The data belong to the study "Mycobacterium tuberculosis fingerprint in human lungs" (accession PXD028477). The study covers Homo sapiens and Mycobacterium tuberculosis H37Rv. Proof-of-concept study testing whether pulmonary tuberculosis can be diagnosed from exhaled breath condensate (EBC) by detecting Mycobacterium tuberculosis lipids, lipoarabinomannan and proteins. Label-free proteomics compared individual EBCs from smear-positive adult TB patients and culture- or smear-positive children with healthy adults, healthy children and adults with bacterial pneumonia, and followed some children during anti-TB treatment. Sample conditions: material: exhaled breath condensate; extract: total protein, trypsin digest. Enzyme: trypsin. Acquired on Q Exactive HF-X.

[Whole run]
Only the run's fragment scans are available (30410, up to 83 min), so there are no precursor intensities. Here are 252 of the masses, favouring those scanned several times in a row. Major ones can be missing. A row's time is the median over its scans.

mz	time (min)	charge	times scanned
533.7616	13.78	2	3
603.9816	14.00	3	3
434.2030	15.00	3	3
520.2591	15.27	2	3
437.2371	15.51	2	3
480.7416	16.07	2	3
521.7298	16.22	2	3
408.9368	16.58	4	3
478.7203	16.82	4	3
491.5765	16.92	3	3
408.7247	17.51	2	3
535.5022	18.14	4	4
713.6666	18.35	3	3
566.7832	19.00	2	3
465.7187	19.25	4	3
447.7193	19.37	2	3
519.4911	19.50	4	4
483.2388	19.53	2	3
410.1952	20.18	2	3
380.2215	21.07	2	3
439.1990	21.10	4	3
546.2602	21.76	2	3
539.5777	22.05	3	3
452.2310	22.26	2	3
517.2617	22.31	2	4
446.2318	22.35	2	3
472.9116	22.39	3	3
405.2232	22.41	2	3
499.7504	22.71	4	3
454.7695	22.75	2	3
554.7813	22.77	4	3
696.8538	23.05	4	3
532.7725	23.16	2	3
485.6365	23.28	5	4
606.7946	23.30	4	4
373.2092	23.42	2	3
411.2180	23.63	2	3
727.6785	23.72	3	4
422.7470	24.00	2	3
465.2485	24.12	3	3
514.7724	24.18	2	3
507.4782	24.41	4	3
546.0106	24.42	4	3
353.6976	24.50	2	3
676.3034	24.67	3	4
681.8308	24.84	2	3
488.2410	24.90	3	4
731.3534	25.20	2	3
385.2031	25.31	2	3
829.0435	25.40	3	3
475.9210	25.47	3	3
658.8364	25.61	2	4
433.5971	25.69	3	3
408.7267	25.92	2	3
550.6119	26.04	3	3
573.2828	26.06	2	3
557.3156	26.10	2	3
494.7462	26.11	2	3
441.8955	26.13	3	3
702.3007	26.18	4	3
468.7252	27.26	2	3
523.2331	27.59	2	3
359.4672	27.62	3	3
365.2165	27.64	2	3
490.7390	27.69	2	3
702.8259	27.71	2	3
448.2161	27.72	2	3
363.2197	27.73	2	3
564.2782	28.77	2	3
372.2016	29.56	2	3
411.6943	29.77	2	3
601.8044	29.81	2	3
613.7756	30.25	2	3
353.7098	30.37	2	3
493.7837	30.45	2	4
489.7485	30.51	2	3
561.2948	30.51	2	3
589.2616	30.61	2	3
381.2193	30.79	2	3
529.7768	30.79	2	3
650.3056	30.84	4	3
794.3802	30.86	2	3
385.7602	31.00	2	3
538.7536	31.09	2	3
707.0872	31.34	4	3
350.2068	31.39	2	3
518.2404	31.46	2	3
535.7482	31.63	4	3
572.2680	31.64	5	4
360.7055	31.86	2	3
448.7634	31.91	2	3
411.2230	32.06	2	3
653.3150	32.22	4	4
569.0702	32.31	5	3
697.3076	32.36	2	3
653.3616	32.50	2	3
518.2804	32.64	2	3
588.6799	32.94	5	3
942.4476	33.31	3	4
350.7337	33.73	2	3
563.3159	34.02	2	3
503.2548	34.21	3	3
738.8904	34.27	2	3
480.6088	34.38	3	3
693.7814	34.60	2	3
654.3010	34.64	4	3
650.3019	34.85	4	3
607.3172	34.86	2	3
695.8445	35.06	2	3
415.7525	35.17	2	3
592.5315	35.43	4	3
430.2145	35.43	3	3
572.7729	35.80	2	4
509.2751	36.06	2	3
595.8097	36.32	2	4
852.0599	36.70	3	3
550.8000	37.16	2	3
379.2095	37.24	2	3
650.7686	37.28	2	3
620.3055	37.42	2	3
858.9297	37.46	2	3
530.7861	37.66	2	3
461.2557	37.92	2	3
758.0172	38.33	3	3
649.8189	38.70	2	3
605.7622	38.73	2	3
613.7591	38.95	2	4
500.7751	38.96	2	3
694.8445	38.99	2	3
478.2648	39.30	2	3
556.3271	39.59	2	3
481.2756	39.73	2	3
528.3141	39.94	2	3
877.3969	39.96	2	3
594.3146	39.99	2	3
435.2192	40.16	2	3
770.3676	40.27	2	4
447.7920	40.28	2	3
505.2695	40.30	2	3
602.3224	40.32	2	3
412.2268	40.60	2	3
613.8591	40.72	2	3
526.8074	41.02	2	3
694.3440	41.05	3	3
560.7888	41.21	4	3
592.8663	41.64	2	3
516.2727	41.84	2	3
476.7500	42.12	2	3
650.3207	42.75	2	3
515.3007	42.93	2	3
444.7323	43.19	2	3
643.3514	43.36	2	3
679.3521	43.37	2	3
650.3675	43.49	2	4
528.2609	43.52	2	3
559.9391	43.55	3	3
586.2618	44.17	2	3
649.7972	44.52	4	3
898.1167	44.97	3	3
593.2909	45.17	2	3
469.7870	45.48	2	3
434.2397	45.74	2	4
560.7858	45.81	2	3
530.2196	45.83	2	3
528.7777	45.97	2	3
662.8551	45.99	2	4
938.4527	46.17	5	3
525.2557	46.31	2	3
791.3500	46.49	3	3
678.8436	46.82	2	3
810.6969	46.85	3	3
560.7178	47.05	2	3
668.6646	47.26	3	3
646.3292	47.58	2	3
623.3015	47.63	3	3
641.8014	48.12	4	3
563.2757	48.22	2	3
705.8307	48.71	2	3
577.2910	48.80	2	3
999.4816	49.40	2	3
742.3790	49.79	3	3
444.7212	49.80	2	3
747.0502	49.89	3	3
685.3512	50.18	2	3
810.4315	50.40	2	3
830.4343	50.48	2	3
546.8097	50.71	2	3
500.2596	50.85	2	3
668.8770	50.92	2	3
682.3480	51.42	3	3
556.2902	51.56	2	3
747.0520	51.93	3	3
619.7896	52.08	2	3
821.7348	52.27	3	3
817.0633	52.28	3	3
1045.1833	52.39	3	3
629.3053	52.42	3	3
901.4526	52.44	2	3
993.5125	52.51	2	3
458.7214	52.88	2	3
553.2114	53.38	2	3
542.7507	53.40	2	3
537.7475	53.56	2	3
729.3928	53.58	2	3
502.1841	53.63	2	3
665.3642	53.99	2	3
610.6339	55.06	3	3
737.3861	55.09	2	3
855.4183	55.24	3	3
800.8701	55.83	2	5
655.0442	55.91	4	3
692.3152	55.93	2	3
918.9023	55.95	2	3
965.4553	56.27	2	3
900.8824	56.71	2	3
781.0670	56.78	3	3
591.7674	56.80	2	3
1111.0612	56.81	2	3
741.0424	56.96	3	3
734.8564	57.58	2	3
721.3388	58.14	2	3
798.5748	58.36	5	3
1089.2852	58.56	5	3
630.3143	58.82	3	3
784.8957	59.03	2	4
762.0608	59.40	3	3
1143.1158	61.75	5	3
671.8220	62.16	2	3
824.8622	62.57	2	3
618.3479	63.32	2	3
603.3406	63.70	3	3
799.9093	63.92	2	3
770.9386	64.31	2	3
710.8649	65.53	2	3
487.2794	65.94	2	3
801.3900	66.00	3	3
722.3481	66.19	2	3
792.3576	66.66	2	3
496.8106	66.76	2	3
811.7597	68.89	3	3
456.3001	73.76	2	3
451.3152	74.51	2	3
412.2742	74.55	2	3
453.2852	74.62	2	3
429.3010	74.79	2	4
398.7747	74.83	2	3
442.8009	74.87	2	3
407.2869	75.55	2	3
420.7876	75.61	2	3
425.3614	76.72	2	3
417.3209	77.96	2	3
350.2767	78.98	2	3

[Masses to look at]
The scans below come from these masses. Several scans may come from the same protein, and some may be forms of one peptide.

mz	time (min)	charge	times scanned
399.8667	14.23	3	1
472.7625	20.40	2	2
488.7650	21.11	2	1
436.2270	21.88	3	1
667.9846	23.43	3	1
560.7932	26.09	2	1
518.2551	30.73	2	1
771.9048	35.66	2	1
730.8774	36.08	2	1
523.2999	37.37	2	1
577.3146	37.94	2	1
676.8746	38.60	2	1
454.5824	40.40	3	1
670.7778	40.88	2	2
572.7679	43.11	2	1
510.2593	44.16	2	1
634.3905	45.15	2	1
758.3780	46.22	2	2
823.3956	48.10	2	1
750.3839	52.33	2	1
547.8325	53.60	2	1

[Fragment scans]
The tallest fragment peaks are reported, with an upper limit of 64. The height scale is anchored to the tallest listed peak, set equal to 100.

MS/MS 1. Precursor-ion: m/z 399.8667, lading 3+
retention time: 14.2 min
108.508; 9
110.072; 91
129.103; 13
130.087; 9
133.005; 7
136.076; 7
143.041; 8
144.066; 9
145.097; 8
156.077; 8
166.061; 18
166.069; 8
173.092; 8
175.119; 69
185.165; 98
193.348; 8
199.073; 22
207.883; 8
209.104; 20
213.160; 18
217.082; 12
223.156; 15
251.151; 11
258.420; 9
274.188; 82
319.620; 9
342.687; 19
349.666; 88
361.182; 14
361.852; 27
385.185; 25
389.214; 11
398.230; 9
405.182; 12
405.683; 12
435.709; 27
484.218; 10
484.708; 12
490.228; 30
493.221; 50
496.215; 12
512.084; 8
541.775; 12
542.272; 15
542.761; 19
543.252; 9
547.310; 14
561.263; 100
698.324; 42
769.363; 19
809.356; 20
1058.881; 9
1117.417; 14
Proposed peptide: LVDTAHAEADR 99%
Marked peaks:
175.119  y1
361.182  y3
490.228  y4
561.263  y5
698.324  y6
349.666  y6^2+
769.363  y7
385.185  y7^2+
435.709  y8^2+
493.221  y9^2+
542.761  y10^2+
213.160  b2
543.252  y5-H2O
484.218  y9-H2O^2+
484.708  y9-NH3^2+
185.165  a2
145.097  internal-TA-CO
173.092  internal-TA
199.073  internal-DT-H2O
209.104  internal-AH
217.082  internal-DT
110.072  imm. H

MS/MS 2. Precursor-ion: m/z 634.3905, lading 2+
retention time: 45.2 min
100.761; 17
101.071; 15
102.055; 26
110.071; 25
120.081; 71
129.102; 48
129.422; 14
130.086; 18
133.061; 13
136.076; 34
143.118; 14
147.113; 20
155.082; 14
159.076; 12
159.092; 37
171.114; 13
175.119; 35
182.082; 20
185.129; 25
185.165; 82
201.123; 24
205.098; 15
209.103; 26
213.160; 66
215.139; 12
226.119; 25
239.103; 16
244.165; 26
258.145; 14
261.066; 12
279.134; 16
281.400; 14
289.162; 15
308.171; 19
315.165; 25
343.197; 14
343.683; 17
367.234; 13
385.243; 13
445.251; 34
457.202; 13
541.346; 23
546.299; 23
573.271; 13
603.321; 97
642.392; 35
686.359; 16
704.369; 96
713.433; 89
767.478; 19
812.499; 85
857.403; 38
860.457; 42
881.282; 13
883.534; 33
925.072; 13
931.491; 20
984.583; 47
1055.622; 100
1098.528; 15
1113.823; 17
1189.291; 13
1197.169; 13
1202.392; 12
Proposed peptide: LVATAVATGLPVR 99%
Marked peaks:
175.119  y1
541.346  y5
642.392  y6
713.433  y7
812.499  y8
883.534  y9
984.583  y10
1055.622  y11
213.160  b2
385.243  b4
367.234  b4-H2O
185.165  a2
343.197  internal-VATA

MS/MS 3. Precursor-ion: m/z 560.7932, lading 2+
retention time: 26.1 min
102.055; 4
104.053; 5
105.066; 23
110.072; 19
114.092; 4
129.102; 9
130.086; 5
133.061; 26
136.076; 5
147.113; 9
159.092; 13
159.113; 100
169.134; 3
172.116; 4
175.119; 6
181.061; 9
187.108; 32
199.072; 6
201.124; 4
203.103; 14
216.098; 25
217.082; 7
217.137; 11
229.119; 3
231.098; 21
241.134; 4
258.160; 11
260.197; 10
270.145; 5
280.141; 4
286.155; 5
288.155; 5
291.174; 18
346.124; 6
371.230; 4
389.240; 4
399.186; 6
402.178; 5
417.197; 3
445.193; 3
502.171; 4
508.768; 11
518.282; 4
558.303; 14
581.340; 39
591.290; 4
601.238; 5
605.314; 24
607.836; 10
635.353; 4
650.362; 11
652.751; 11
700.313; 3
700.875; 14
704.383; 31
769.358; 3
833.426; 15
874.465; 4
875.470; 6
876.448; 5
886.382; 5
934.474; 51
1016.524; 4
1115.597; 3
Proposed peptide: SVTEVSEELK 99%
Marked peaks:
147.113  y1
260.197  y2
389.240  y3
518.282  y4
605.314  y5
704.383  y6
833.426  y7
934.474  y8
187.108  b2
288.155  b3
417.197  b4
129.102  y1-H2O
130.086  y1-NH3
371.230  y3-H2O
1016.524  y9-NH3
270.145  b3-H2O
399.186  b4-H2O
159.113  a2
199.072  internal-SE-H2O
201.124  internal-VT
203.103  internal-TE-CO
217.082  internal-SE
229.119  internal-EV
231.098  internal-TE
346.124  internal-SEE
445.193  internal-EVSE
102.055  imm. E

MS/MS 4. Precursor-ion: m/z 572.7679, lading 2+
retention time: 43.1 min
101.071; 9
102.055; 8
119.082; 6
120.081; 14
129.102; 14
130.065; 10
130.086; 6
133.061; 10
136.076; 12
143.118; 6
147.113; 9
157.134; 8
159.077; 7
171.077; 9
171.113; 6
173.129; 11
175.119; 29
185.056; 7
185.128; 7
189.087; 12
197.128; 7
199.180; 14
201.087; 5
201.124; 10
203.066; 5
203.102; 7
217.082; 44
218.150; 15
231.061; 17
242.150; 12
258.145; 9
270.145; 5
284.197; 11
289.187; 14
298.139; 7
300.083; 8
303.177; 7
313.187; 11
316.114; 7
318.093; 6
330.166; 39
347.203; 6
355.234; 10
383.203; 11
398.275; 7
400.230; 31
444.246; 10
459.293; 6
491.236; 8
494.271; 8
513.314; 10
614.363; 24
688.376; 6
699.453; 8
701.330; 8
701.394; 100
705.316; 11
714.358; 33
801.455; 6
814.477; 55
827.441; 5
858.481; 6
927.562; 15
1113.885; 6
Proposed peptide: DDSLGYFATR 99%
Marked peaks:
175.119  y1
347.203  y3
494.271  y4
714.358  y6
827.441  y7
231.061  b2
318.093  b3
300.083  b3-H2O
203.066  a2
120.081  imm. F
136.076  imm. Y
Likely interfering peptide: TDLLSTLPQR/2 at m/z 572.32, with b2 217.082, y2 303.177, b3 330.166, y3 400.230, y4 513.314, y5 614.363, y6 701.394, y7 814.477, y8 927.562

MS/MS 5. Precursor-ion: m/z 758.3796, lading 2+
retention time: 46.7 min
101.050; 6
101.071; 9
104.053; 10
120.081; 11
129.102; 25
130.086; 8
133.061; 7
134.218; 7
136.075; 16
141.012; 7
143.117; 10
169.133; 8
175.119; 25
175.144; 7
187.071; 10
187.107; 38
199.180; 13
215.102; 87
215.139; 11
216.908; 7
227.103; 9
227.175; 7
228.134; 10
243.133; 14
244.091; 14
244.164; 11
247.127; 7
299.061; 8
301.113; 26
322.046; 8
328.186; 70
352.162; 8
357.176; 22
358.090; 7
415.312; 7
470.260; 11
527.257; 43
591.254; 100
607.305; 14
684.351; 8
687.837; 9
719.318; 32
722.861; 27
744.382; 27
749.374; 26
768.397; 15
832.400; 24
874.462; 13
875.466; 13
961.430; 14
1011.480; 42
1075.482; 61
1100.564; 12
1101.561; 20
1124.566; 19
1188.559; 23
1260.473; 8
Proposed peptide: DVLINELQPGM(ox)DR 99%
Marked peaks:
175.119  y1
591.254  y5
719.318  y6
832.400  y7
961.430  y8
1075.482  y9
1188.559  y10
215.102  b2
328.186  b3
684.351  b6
527.257  y5-CH4SO
768.397  y7-CH4SO
1011.480  y9-CH4SO
1124.566  y10-CH4SO
187.107  a2
749.374  precursor-H2O^2+
199.180  internal-LI-CO
215.139  internal-EL-CO
227.175  internal-LI
228.134  internal-IN
243.133  internal-EL
244.091  internal-NE
357.176  internal-INE
470.260  internal-LINE
101.071  imm. Q
104.053  imm. M
Likely interfering peptide: GENIPEPGIPESFK/2 at m/z 757.38, with b2 187.071, b3 301.113, y5 607.305, y8 874.462, y10 1100.564

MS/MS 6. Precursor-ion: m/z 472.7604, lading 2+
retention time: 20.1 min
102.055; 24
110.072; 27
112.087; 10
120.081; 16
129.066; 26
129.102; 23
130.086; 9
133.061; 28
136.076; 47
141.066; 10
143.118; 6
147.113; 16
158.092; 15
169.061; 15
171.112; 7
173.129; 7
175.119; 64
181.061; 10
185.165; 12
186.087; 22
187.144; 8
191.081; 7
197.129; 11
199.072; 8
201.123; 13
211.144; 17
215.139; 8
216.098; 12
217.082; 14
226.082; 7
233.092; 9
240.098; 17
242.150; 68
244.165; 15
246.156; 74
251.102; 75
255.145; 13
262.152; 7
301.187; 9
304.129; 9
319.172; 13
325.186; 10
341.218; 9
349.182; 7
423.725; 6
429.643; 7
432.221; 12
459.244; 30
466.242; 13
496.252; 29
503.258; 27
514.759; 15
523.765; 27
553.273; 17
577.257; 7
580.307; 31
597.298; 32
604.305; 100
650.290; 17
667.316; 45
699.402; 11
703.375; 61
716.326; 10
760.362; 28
Proposed peptide: AGIVTAADAR 99%
Marked peaks:
175.119  y1
246.156  y2
432.221  y4
503.258  y5
604.305  y6
703.375  y7
129.066  b2
242.150  b3
341.218  b4
158.092  y1-NH3
112.087  imm. R-NH3
Likely interfering peptide: DYNSFGSR/2 at m/z 473.21, with y2 262.152, y3 319.172, y4 466.242, y5 553.273, y6 667.316

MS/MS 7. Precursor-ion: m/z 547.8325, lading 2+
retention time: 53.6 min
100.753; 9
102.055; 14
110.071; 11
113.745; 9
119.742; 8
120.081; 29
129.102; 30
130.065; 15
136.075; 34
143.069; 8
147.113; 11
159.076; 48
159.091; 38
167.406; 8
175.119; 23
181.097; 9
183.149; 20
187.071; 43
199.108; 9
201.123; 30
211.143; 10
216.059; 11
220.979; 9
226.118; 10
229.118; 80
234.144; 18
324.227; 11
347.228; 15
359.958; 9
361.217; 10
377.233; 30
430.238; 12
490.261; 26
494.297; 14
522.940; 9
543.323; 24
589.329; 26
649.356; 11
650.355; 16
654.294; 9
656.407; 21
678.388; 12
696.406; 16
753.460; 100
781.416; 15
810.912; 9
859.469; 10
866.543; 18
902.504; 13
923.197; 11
Proposed peptide: VELPLLSPAR 99%
Marked peaks:
175.119  y1
430.238  y4
543.323  y5
656.407  y6
753.460  y7
377.233  y7^2+
866.543  y8
229.118  b2
201.123  a2
324.227  internal-LPL
102.055  imm. E

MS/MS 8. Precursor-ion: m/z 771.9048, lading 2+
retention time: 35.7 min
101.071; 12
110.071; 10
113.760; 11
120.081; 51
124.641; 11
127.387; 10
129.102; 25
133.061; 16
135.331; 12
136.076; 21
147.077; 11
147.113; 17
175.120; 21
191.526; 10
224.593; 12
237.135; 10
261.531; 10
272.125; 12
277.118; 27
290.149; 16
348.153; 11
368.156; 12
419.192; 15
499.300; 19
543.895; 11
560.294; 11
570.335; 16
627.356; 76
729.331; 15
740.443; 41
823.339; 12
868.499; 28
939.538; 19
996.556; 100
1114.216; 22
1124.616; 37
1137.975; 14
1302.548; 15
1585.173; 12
Proposed peptide: AAFEQGAQLGAGPVAR 99%
Marked peaks:
175.120  y1
499.300  y5
570.335  y6
627.356  y7
740.443  y8
868.499  y9
939.538  y10
996.556  y11
1124.616  y12
290.149  b3
419.192  b4
277.118  internal-FE
348.153  internal-AFE
101.071  imm. Q
120.081  imm. F

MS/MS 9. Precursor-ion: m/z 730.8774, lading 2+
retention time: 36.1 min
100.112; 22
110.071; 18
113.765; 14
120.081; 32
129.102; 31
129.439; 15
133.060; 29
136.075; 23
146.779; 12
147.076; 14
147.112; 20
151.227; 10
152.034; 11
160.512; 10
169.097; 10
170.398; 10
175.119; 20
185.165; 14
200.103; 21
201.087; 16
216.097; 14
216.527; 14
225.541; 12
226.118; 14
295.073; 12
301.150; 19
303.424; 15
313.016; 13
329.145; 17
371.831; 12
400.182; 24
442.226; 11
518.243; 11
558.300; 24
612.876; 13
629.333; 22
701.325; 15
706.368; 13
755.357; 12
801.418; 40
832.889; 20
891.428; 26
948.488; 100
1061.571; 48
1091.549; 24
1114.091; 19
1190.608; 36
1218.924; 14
Proposed peptide: AAGAEIFATAGTPQR 99%
Marked peaks:
175.119  y1
558.300  y5
629.333  y6
801.418  y8
948.488  y9
1061.571  y10
1190.608  y11
200.103  b3
400.182  b5
301.150  internal-ATAG
329.145  internal-AGAE
120.081  imm. F

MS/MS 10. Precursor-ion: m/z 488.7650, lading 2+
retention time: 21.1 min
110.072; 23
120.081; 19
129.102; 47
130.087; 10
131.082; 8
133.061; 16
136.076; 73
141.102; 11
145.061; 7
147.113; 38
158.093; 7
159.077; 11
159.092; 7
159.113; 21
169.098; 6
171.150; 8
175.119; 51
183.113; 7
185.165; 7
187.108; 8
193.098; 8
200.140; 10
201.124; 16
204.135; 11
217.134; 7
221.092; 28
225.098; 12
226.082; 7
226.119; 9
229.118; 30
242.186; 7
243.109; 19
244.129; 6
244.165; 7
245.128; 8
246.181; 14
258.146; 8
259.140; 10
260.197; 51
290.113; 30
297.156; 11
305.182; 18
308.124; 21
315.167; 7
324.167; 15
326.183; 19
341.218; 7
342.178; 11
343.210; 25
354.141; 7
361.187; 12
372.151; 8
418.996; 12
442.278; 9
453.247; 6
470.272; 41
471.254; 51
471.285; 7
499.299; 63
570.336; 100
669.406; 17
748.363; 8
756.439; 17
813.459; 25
Proposed peptide: YGSVAGVPAR 99%
Marked peaks:
175.119  y1
343.210  y3
442.278  y4
499.299  y5
570.336  y6
669.406  y7
756.439  y8
813.459  y9
221.092  b2
308.124  b3
158.093  y1-NH3
326.183  y3-NH3
290.113  b3-H2O
193.098  a2
141.102  internal-PA-CO
145.061  internal-GS
159.113  internal-SV-CO
169.098  internal-PA
187.108  internal-SV
226.119  internal-GSV-H2O
244.129  internal-GSV
258.146  internal-SVA
315.167  internal-GSVA
136.076  imm. Y

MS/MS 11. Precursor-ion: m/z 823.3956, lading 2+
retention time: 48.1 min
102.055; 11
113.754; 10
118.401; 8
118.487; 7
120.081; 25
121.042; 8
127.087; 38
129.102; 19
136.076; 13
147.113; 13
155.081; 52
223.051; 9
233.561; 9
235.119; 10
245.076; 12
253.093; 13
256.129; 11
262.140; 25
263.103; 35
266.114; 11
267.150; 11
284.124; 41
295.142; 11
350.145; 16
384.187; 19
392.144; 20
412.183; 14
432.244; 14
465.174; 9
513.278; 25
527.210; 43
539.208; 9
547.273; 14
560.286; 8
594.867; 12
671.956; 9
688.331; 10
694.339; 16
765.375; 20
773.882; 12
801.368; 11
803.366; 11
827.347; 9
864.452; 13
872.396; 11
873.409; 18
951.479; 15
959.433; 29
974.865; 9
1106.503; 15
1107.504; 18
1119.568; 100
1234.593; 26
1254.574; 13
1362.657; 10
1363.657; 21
Proposed peptide: GPEGADPASVAFDAVDK 90%
Marked peaks:
147.113  y1
262.140  y2
432.244  y4
547.273  y5
694.339  y6
765.375  y7
864.452  y8
951.479  y9
1119.568  y11
560.286  y11^2+
1234.593  y12
1362.657  y14
155.081  b2
284.124  b3
412.183  b5
527.210  b6
129.102  y1-H2O
266.114  b3-H2O
127.087  a2
256.129  a3
384.187  a5
263.103  internal-FD
102.055  imm. E
120.081  imm. F

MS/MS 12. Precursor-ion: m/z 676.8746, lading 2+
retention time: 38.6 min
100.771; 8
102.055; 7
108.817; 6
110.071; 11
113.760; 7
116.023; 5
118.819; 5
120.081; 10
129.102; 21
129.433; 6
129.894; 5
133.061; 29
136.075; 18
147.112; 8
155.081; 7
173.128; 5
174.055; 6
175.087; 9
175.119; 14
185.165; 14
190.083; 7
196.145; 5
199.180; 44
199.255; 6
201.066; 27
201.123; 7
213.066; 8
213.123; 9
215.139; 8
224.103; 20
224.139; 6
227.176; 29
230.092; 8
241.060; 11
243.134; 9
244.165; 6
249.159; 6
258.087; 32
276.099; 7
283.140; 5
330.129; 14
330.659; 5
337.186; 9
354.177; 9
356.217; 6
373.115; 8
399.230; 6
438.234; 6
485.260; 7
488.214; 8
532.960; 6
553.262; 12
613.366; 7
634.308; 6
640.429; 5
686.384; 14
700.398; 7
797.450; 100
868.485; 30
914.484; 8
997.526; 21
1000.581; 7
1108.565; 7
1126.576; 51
Proposed peptide: IIEEAPSPLVER 99%
Marked peaks:
175.119  y1
613.366  y5
700.398  y6
797.450  y7
399.230  y7^2+
868.485  y8
997.526  y9
1126.576  y10
227.176  b2
356.217  b3
485.260  b4
1108.565  y10-H2O
199.180  a2
215.139  internal-IE-CO
243.134  internal-IE
330.129  internal-EEA
102.055  imm. E

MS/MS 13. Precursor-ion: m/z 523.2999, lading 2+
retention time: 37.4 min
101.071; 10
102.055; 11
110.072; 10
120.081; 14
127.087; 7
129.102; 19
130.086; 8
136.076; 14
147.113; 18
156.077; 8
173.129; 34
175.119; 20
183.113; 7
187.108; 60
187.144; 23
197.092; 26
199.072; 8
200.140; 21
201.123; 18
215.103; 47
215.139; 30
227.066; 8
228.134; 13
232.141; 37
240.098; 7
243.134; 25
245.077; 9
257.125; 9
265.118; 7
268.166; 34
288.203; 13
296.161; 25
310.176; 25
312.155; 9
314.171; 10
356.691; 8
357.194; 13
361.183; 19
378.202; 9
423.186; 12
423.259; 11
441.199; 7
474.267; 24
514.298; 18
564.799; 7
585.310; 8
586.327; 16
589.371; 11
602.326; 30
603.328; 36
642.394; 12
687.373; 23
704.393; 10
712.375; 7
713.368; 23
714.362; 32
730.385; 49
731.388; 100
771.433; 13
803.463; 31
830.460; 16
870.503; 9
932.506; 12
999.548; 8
Proposed peptide: IEVDTVTLR 99%
Marked peaks:
175.119  y1
288.203  y2
589.371  y5
704.393  y6
803.463  y7
932.506  y8
243.134  b2
687.373  y6-NH3
215.139  a2
514.298  precursor-H2O^2+
102.055  imm. E
Likely interfering peptide: DVNIEEVEKPELR/3 at m/z 523.94, with b2 215.103, y5 642.394, y6 771.433, y7 870.503, y8 999.548

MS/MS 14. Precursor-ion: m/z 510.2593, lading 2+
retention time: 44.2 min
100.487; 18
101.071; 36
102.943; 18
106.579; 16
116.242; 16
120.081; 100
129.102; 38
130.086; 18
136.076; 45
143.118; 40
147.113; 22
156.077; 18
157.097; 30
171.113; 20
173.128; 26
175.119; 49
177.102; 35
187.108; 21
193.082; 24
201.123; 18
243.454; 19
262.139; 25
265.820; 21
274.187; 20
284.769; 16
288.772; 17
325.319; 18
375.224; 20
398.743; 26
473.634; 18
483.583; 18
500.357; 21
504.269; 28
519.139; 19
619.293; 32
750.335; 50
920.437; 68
Proposed peptide: VGLMDELDK 99%
Marked peaks:
147.113  y1
262.139  y2
375.224  y3
504.269  y4
619.293  y5
750.335  y6
920.437  y8
157.097  b2
130.086  y1-NH3
129.102  a2

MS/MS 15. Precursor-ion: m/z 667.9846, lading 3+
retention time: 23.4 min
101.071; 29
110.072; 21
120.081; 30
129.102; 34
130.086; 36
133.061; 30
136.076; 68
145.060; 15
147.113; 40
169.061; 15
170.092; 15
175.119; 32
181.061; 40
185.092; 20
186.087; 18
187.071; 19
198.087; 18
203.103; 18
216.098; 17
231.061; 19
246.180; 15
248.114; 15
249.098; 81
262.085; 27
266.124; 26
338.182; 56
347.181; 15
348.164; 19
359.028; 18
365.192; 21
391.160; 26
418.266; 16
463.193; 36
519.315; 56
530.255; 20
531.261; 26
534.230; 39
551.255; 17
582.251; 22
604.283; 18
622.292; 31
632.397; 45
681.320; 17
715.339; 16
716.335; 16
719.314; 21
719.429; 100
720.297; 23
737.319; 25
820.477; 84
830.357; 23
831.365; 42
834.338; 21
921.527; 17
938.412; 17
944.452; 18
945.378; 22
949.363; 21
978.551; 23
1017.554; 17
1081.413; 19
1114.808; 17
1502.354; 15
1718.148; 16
Proposed peptide: QHVDAADDDGGTTSITATVK 99%
Marked peaks:
147.113  y1
246.180  y2
418.266  y4
519.315  y5
632.397  y6
719.429  y7
820.477  y8
921.527  y9
978.551  y10
266.124  b2
365.192  b3
551.255  b5
622.292  b6
737.319  b7
1081.413  b11
129.102  y1-H2O
130.086  y1-NH3
1017.554  y11-H2O
248.114  b2-H2O
249.098  b2-NH3
347.181  b3-H2O
348.164  b3-NH3
463.193  b4-NH3
534.230  b5-NH3
604.283  b6-H2O
719.314  b7-H2O
720.297  b7-NH3
834.338  b8-H2O
949.363  b9-H2O
101.071  a1
185.092  internal-TT-H2O
187.071  internal-DA
198.087  internal-GGT-H2O
203.103  internal-TT
216.098  internal-GGT
231.061  internal-DD
110.072  imm. H

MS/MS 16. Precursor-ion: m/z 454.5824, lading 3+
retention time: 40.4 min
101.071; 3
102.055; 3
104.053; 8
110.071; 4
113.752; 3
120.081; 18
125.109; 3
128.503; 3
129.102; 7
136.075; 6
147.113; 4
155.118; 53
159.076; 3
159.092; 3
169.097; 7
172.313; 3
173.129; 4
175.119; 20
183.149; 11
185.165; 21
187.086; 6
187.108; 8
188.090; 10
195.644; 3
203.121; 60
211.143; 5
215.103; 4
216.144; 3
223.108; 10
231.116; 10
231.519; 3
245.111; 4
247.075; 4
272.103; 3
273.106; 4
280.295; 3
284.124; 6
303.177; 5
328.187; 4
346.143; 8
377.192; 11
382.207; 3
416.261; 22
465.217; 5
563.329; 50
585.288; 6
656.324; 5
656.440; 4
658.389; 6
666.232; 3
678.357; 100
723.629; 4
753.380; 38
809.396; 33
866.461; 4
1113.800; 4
Proposed peptide: LVDAPLPAWSHR 90%
Marked peaks:
175.119  y1
585.288  y4
656.324  y5
753.380  y6
377.192  y6^2+
866.461  y7
328.187  b3
185.165  a2
110.071  imm. H
159.092  imm. W

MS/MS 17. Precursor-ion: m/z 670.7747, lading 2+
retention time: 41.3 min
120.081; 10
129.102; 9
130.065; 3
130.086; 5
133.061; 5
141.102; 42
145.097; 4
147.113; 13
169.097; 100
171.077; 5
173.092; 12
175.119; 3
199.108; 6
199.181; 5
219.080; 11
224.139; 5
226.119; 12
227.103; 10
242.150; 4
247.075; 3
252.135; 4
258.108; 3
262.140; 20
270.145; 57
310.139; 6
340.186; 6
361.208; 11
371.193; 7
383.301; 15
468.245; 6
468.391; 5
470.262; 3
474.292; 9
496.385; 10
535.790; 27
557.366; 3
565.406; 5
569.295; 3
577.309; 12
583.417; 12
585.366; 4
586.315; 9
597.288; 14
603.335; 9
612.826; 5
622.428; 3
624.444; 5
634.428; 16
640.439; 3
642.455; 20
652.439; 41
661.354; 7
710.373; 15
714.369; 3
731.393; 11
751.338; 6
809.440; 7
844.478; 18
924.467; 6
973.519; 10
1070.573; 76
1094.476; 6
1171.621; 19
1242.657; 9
Proposed peptide: DMDDINDEFAR 90%
Marked peaks:
175.119  y1
751.338  y6
1094.476  y9
247.075  b2
219.080  a2
120.081  imm. F

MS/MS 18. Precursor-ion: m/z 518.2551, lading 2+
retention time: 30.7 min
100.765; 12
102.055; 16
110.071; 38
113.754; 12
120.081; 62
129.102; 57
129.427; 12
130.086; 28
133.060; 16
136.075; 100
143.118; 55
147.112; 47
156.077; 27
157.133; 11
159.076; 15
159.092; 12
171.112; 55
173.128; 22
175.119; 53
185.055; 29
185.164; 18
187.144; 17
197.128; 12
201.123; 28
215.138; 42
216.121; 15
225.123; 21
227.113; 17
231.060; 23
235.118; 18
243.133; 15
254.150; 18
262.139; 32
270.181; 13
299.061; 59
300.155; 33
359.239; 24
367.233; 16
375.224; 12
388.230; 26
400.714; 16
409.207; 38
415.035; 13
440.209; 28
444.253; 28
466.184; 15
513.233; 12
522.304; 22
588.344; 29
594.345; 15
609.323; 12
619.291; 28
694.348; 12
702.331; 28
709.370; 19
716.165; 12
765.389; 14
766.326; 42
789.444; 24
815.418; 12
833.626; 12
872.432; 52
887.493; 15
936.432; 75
Against scan 14, the neutral mass is about 15.99 Da heavier. Recurring here: that scan's y1, y2, y3 and y5. Shifted by that mass: that scan's y6 to 766.326, y8 to 936.432.
Proposed peptide: VGLM(ox)DELDK 99%
Marked peaks:
147.112  y1
262.139  y2
375.224  y3
619.291  y5
766.326  y6
440.209  y7^2+
936.432  y8
270.181  b3
130.086  y1-NH3
702.331  y6-CH4SO
815.418  y7-CH4SO
872.432  y8-CH4SO
129.102  a2
102.055  imm. E

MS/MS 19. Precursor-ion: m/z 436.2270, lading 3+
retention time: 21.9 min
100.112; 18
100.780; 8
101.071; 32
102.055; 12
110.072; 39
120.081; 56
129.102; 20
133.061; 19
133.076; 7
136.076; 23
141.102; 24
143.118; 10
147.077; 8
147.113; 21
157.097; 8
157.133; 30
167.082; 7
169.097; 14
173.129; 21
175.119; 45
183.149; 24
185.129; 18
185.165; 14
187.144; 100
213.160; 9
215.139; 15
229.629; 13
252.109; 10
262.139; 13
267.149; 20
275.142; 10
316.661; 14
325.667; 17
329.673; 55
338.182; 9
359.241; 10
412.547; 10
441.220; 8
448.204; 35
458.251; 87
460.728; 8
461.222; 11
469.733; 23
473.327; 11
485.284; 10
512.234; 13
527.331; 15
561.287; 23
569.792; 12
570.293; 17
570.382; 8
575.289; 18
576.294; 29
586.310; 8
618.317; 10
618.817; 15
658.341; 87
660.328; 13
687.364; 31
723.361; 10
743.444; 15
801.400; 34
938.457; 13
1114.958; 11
Proposed peptide: APSIHNTQPWR 99%
Marked peaks:
175.119  y1
458.251  y3
229.629  y3^2+
586.310  y4
687.364  y5
801.400  y6
938.457  y7
469.733  y7^2+
569.792  y9^2+
618.317  y10^2+
412.547  y10^3+
169.097  b2
441.220  y3-NH3
460.728  y7-H2O^2+
461.222  y7-NH3^2+
141.102  a2
338.182  internal-SIH
101.071  imm. Q
110.072  imm. H
618.817  y10^2+ isotope

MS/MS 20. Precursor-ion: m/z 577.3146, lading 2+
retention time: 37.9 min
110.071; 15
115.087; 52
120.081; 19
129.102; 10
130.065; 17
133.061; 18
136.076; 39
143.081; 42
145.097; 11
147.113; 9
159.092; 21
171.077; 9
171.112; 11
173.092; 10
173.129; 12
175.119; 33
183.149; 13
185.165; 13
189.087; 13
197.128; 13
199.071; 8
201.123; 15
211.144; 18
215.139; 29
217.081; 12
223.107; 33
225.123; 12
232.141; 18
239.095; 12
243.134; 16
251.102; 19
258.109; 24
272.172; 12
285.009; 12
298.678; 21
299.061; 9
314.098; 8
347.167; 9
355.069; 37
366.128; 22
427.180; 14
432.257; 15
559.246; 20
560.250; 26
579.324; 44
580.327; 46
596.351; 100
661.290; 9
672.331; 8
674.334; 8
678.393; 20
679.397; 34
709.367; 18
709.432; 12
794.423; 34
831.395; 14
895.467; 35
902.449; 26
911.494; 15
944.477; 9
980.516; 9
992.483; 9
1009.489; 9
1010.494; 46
Proposed peptide: ELSDLPGAVPR 99%
Marked peaks:
175.119  y1
272.172  y2
596.351  y6
298.678  y6^2+
709.432  y7
911.494  y9
243.134  b2
579.324  y6-NH3
225.123  b2-H2O
427.180  b4-H2O
215.139  a2
Likely interfering peptide: SYDILPDDGR/2 at m/z 575.77, with y2 232.141, b2 251.102, y3 347.167, b3 366.128, y5 559.246, y6 672.331

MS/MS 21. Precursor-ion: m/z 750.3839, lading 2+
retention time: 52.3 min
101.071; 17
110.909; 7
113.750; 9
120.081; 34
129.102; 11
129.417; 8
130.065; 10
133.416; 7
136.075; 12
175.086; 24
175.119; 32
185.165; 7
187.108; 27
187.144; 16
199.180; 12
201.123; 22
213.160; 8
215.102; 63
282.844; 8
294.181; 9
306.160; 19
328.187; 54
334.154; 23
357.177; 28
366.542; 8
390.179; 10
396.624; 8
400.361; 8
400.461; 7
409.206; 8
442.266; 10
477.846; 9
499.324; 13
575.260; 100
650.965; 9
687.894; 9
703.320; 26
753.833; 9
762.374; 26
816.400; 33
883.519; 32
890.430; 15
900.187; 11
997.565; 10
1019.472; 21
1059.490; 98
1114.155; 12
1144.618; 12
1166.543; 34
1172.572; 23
Compared with scan 5, the neutral mass is about 15.99 Da lighter. Recurring here: scan 5's b2, b3 and y1. Shifted by that mass: scan 5's y5 to 575.260, y6 to 703.320, y7 to 816.400, y9 to 1059.490, y10 to 1172.572.
Proposed peptide: DVLINELQPGMDR 90%
Marked peaks:
175.119  y1
575.260  y5
703.320  y6
816.400  y7
1059.490  y9
1172.572  y10
215.102  b2
328.187  b3
187.108  a2
185.165  internal-VL-CO
213.160  internal-VL
357.177  internal-INE
101.071  imm. Q
Likely interfering peptide: FWFEQGSLSNER/2 at m/z 750.35, with b2 334.154, y7 762.374, y8 890.430, y9 1019.472, y10 1166.543

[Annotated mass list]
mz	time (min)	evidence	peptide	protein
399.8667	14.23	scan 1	LVDTAHAEADR	Rv2927c
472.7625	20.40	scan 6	AGIVTAADAR	Possible conserved transmembrane protein (O05781)
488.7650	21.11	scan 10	YGSVAGVPAR	Rv3131
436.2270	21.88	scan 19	APSIHNTQPWR	Rv3131
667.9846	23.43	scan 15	QHVDAADDDGGTTSITATVK	leuA
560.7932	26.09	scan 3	SVTEVSEELK	pntB
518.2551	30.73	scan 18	VGLM(ox)DELDK	ftsY
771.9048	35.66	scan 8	AAFEQGAQLGAGPVAR	lysX
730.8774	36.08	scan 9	AAGAEIFATAGTPQR	pks2
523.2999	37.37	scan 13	IEVDTVTLR	Possible conserved transmembrane protein (O05781)
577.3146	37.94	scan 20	ELSDLPGAVPR	pks2
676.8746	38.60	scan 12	IIEEAPSPLVER	accA2
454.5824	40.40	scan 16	LVDAPLPAWSHR	pks2
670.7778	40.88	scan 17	DMDDINDEFAR	pntB
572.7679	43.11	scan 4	DDSLGYFATR	lysX
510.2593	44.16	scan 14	VGLMDELDK	ftsY
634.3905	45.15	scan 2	LVATAVATGLPVR	pks2
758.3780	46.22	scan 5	DVLINELQPGM(ox)DR	ftsY
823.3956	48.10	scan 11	GPEGADPASVAFDAVDK	ftsY
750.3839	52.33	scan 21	DVLINELQPGMDR	ftsY
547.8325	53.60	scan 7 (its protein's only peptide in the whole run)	VELPLLSPAR	egtB (rests on one peptide)

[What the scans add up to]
- Scans 2, 9, 16 and 20: 4 peptides of Phthioceranic/hydroxyphthioceranic acid synthase (pks2, P9WQE9). These scans cover residues 881-892, 1317-1327, 1588-1602 and 1841-1853 of its 2126 residues.
- Scans 3 and 17: 2 peptides of NAD(P) transhydrogenase subunit beta (pntB, P96834). These scans cover residues 381-391 and 464-473 of its 475 residues.
- Scans 4 and 8: 2 peptides of Lysylphosphatidylglycerol biosynthesis bifunctional protein LysX (lysX, P9WFU7). These scans cover residues 317-326 and 556-571 of its 1172 residues.
- Scans 5, 11, 14, 18 and 21: 3 peptides of Signal recognition particle receptor FtsY (ftsY, P9WGD9). These scans cover residues 200-212, 284-300 and 321-329 of its 422 residues.
- Scans 6 and 13: 2 peptides of Possible conserved transmembrane protein (Rv3104c, O05781). These scans cover residues 254-262 and 290-299 of its 308 residues.
- Scans 10 and 19: 2 peptides of Putative NAD(P)H nitroreductase Rv3131 (Rv3131, P9WIZ7). These scans cover residues 33-43 and 199-208 of its 344 residues.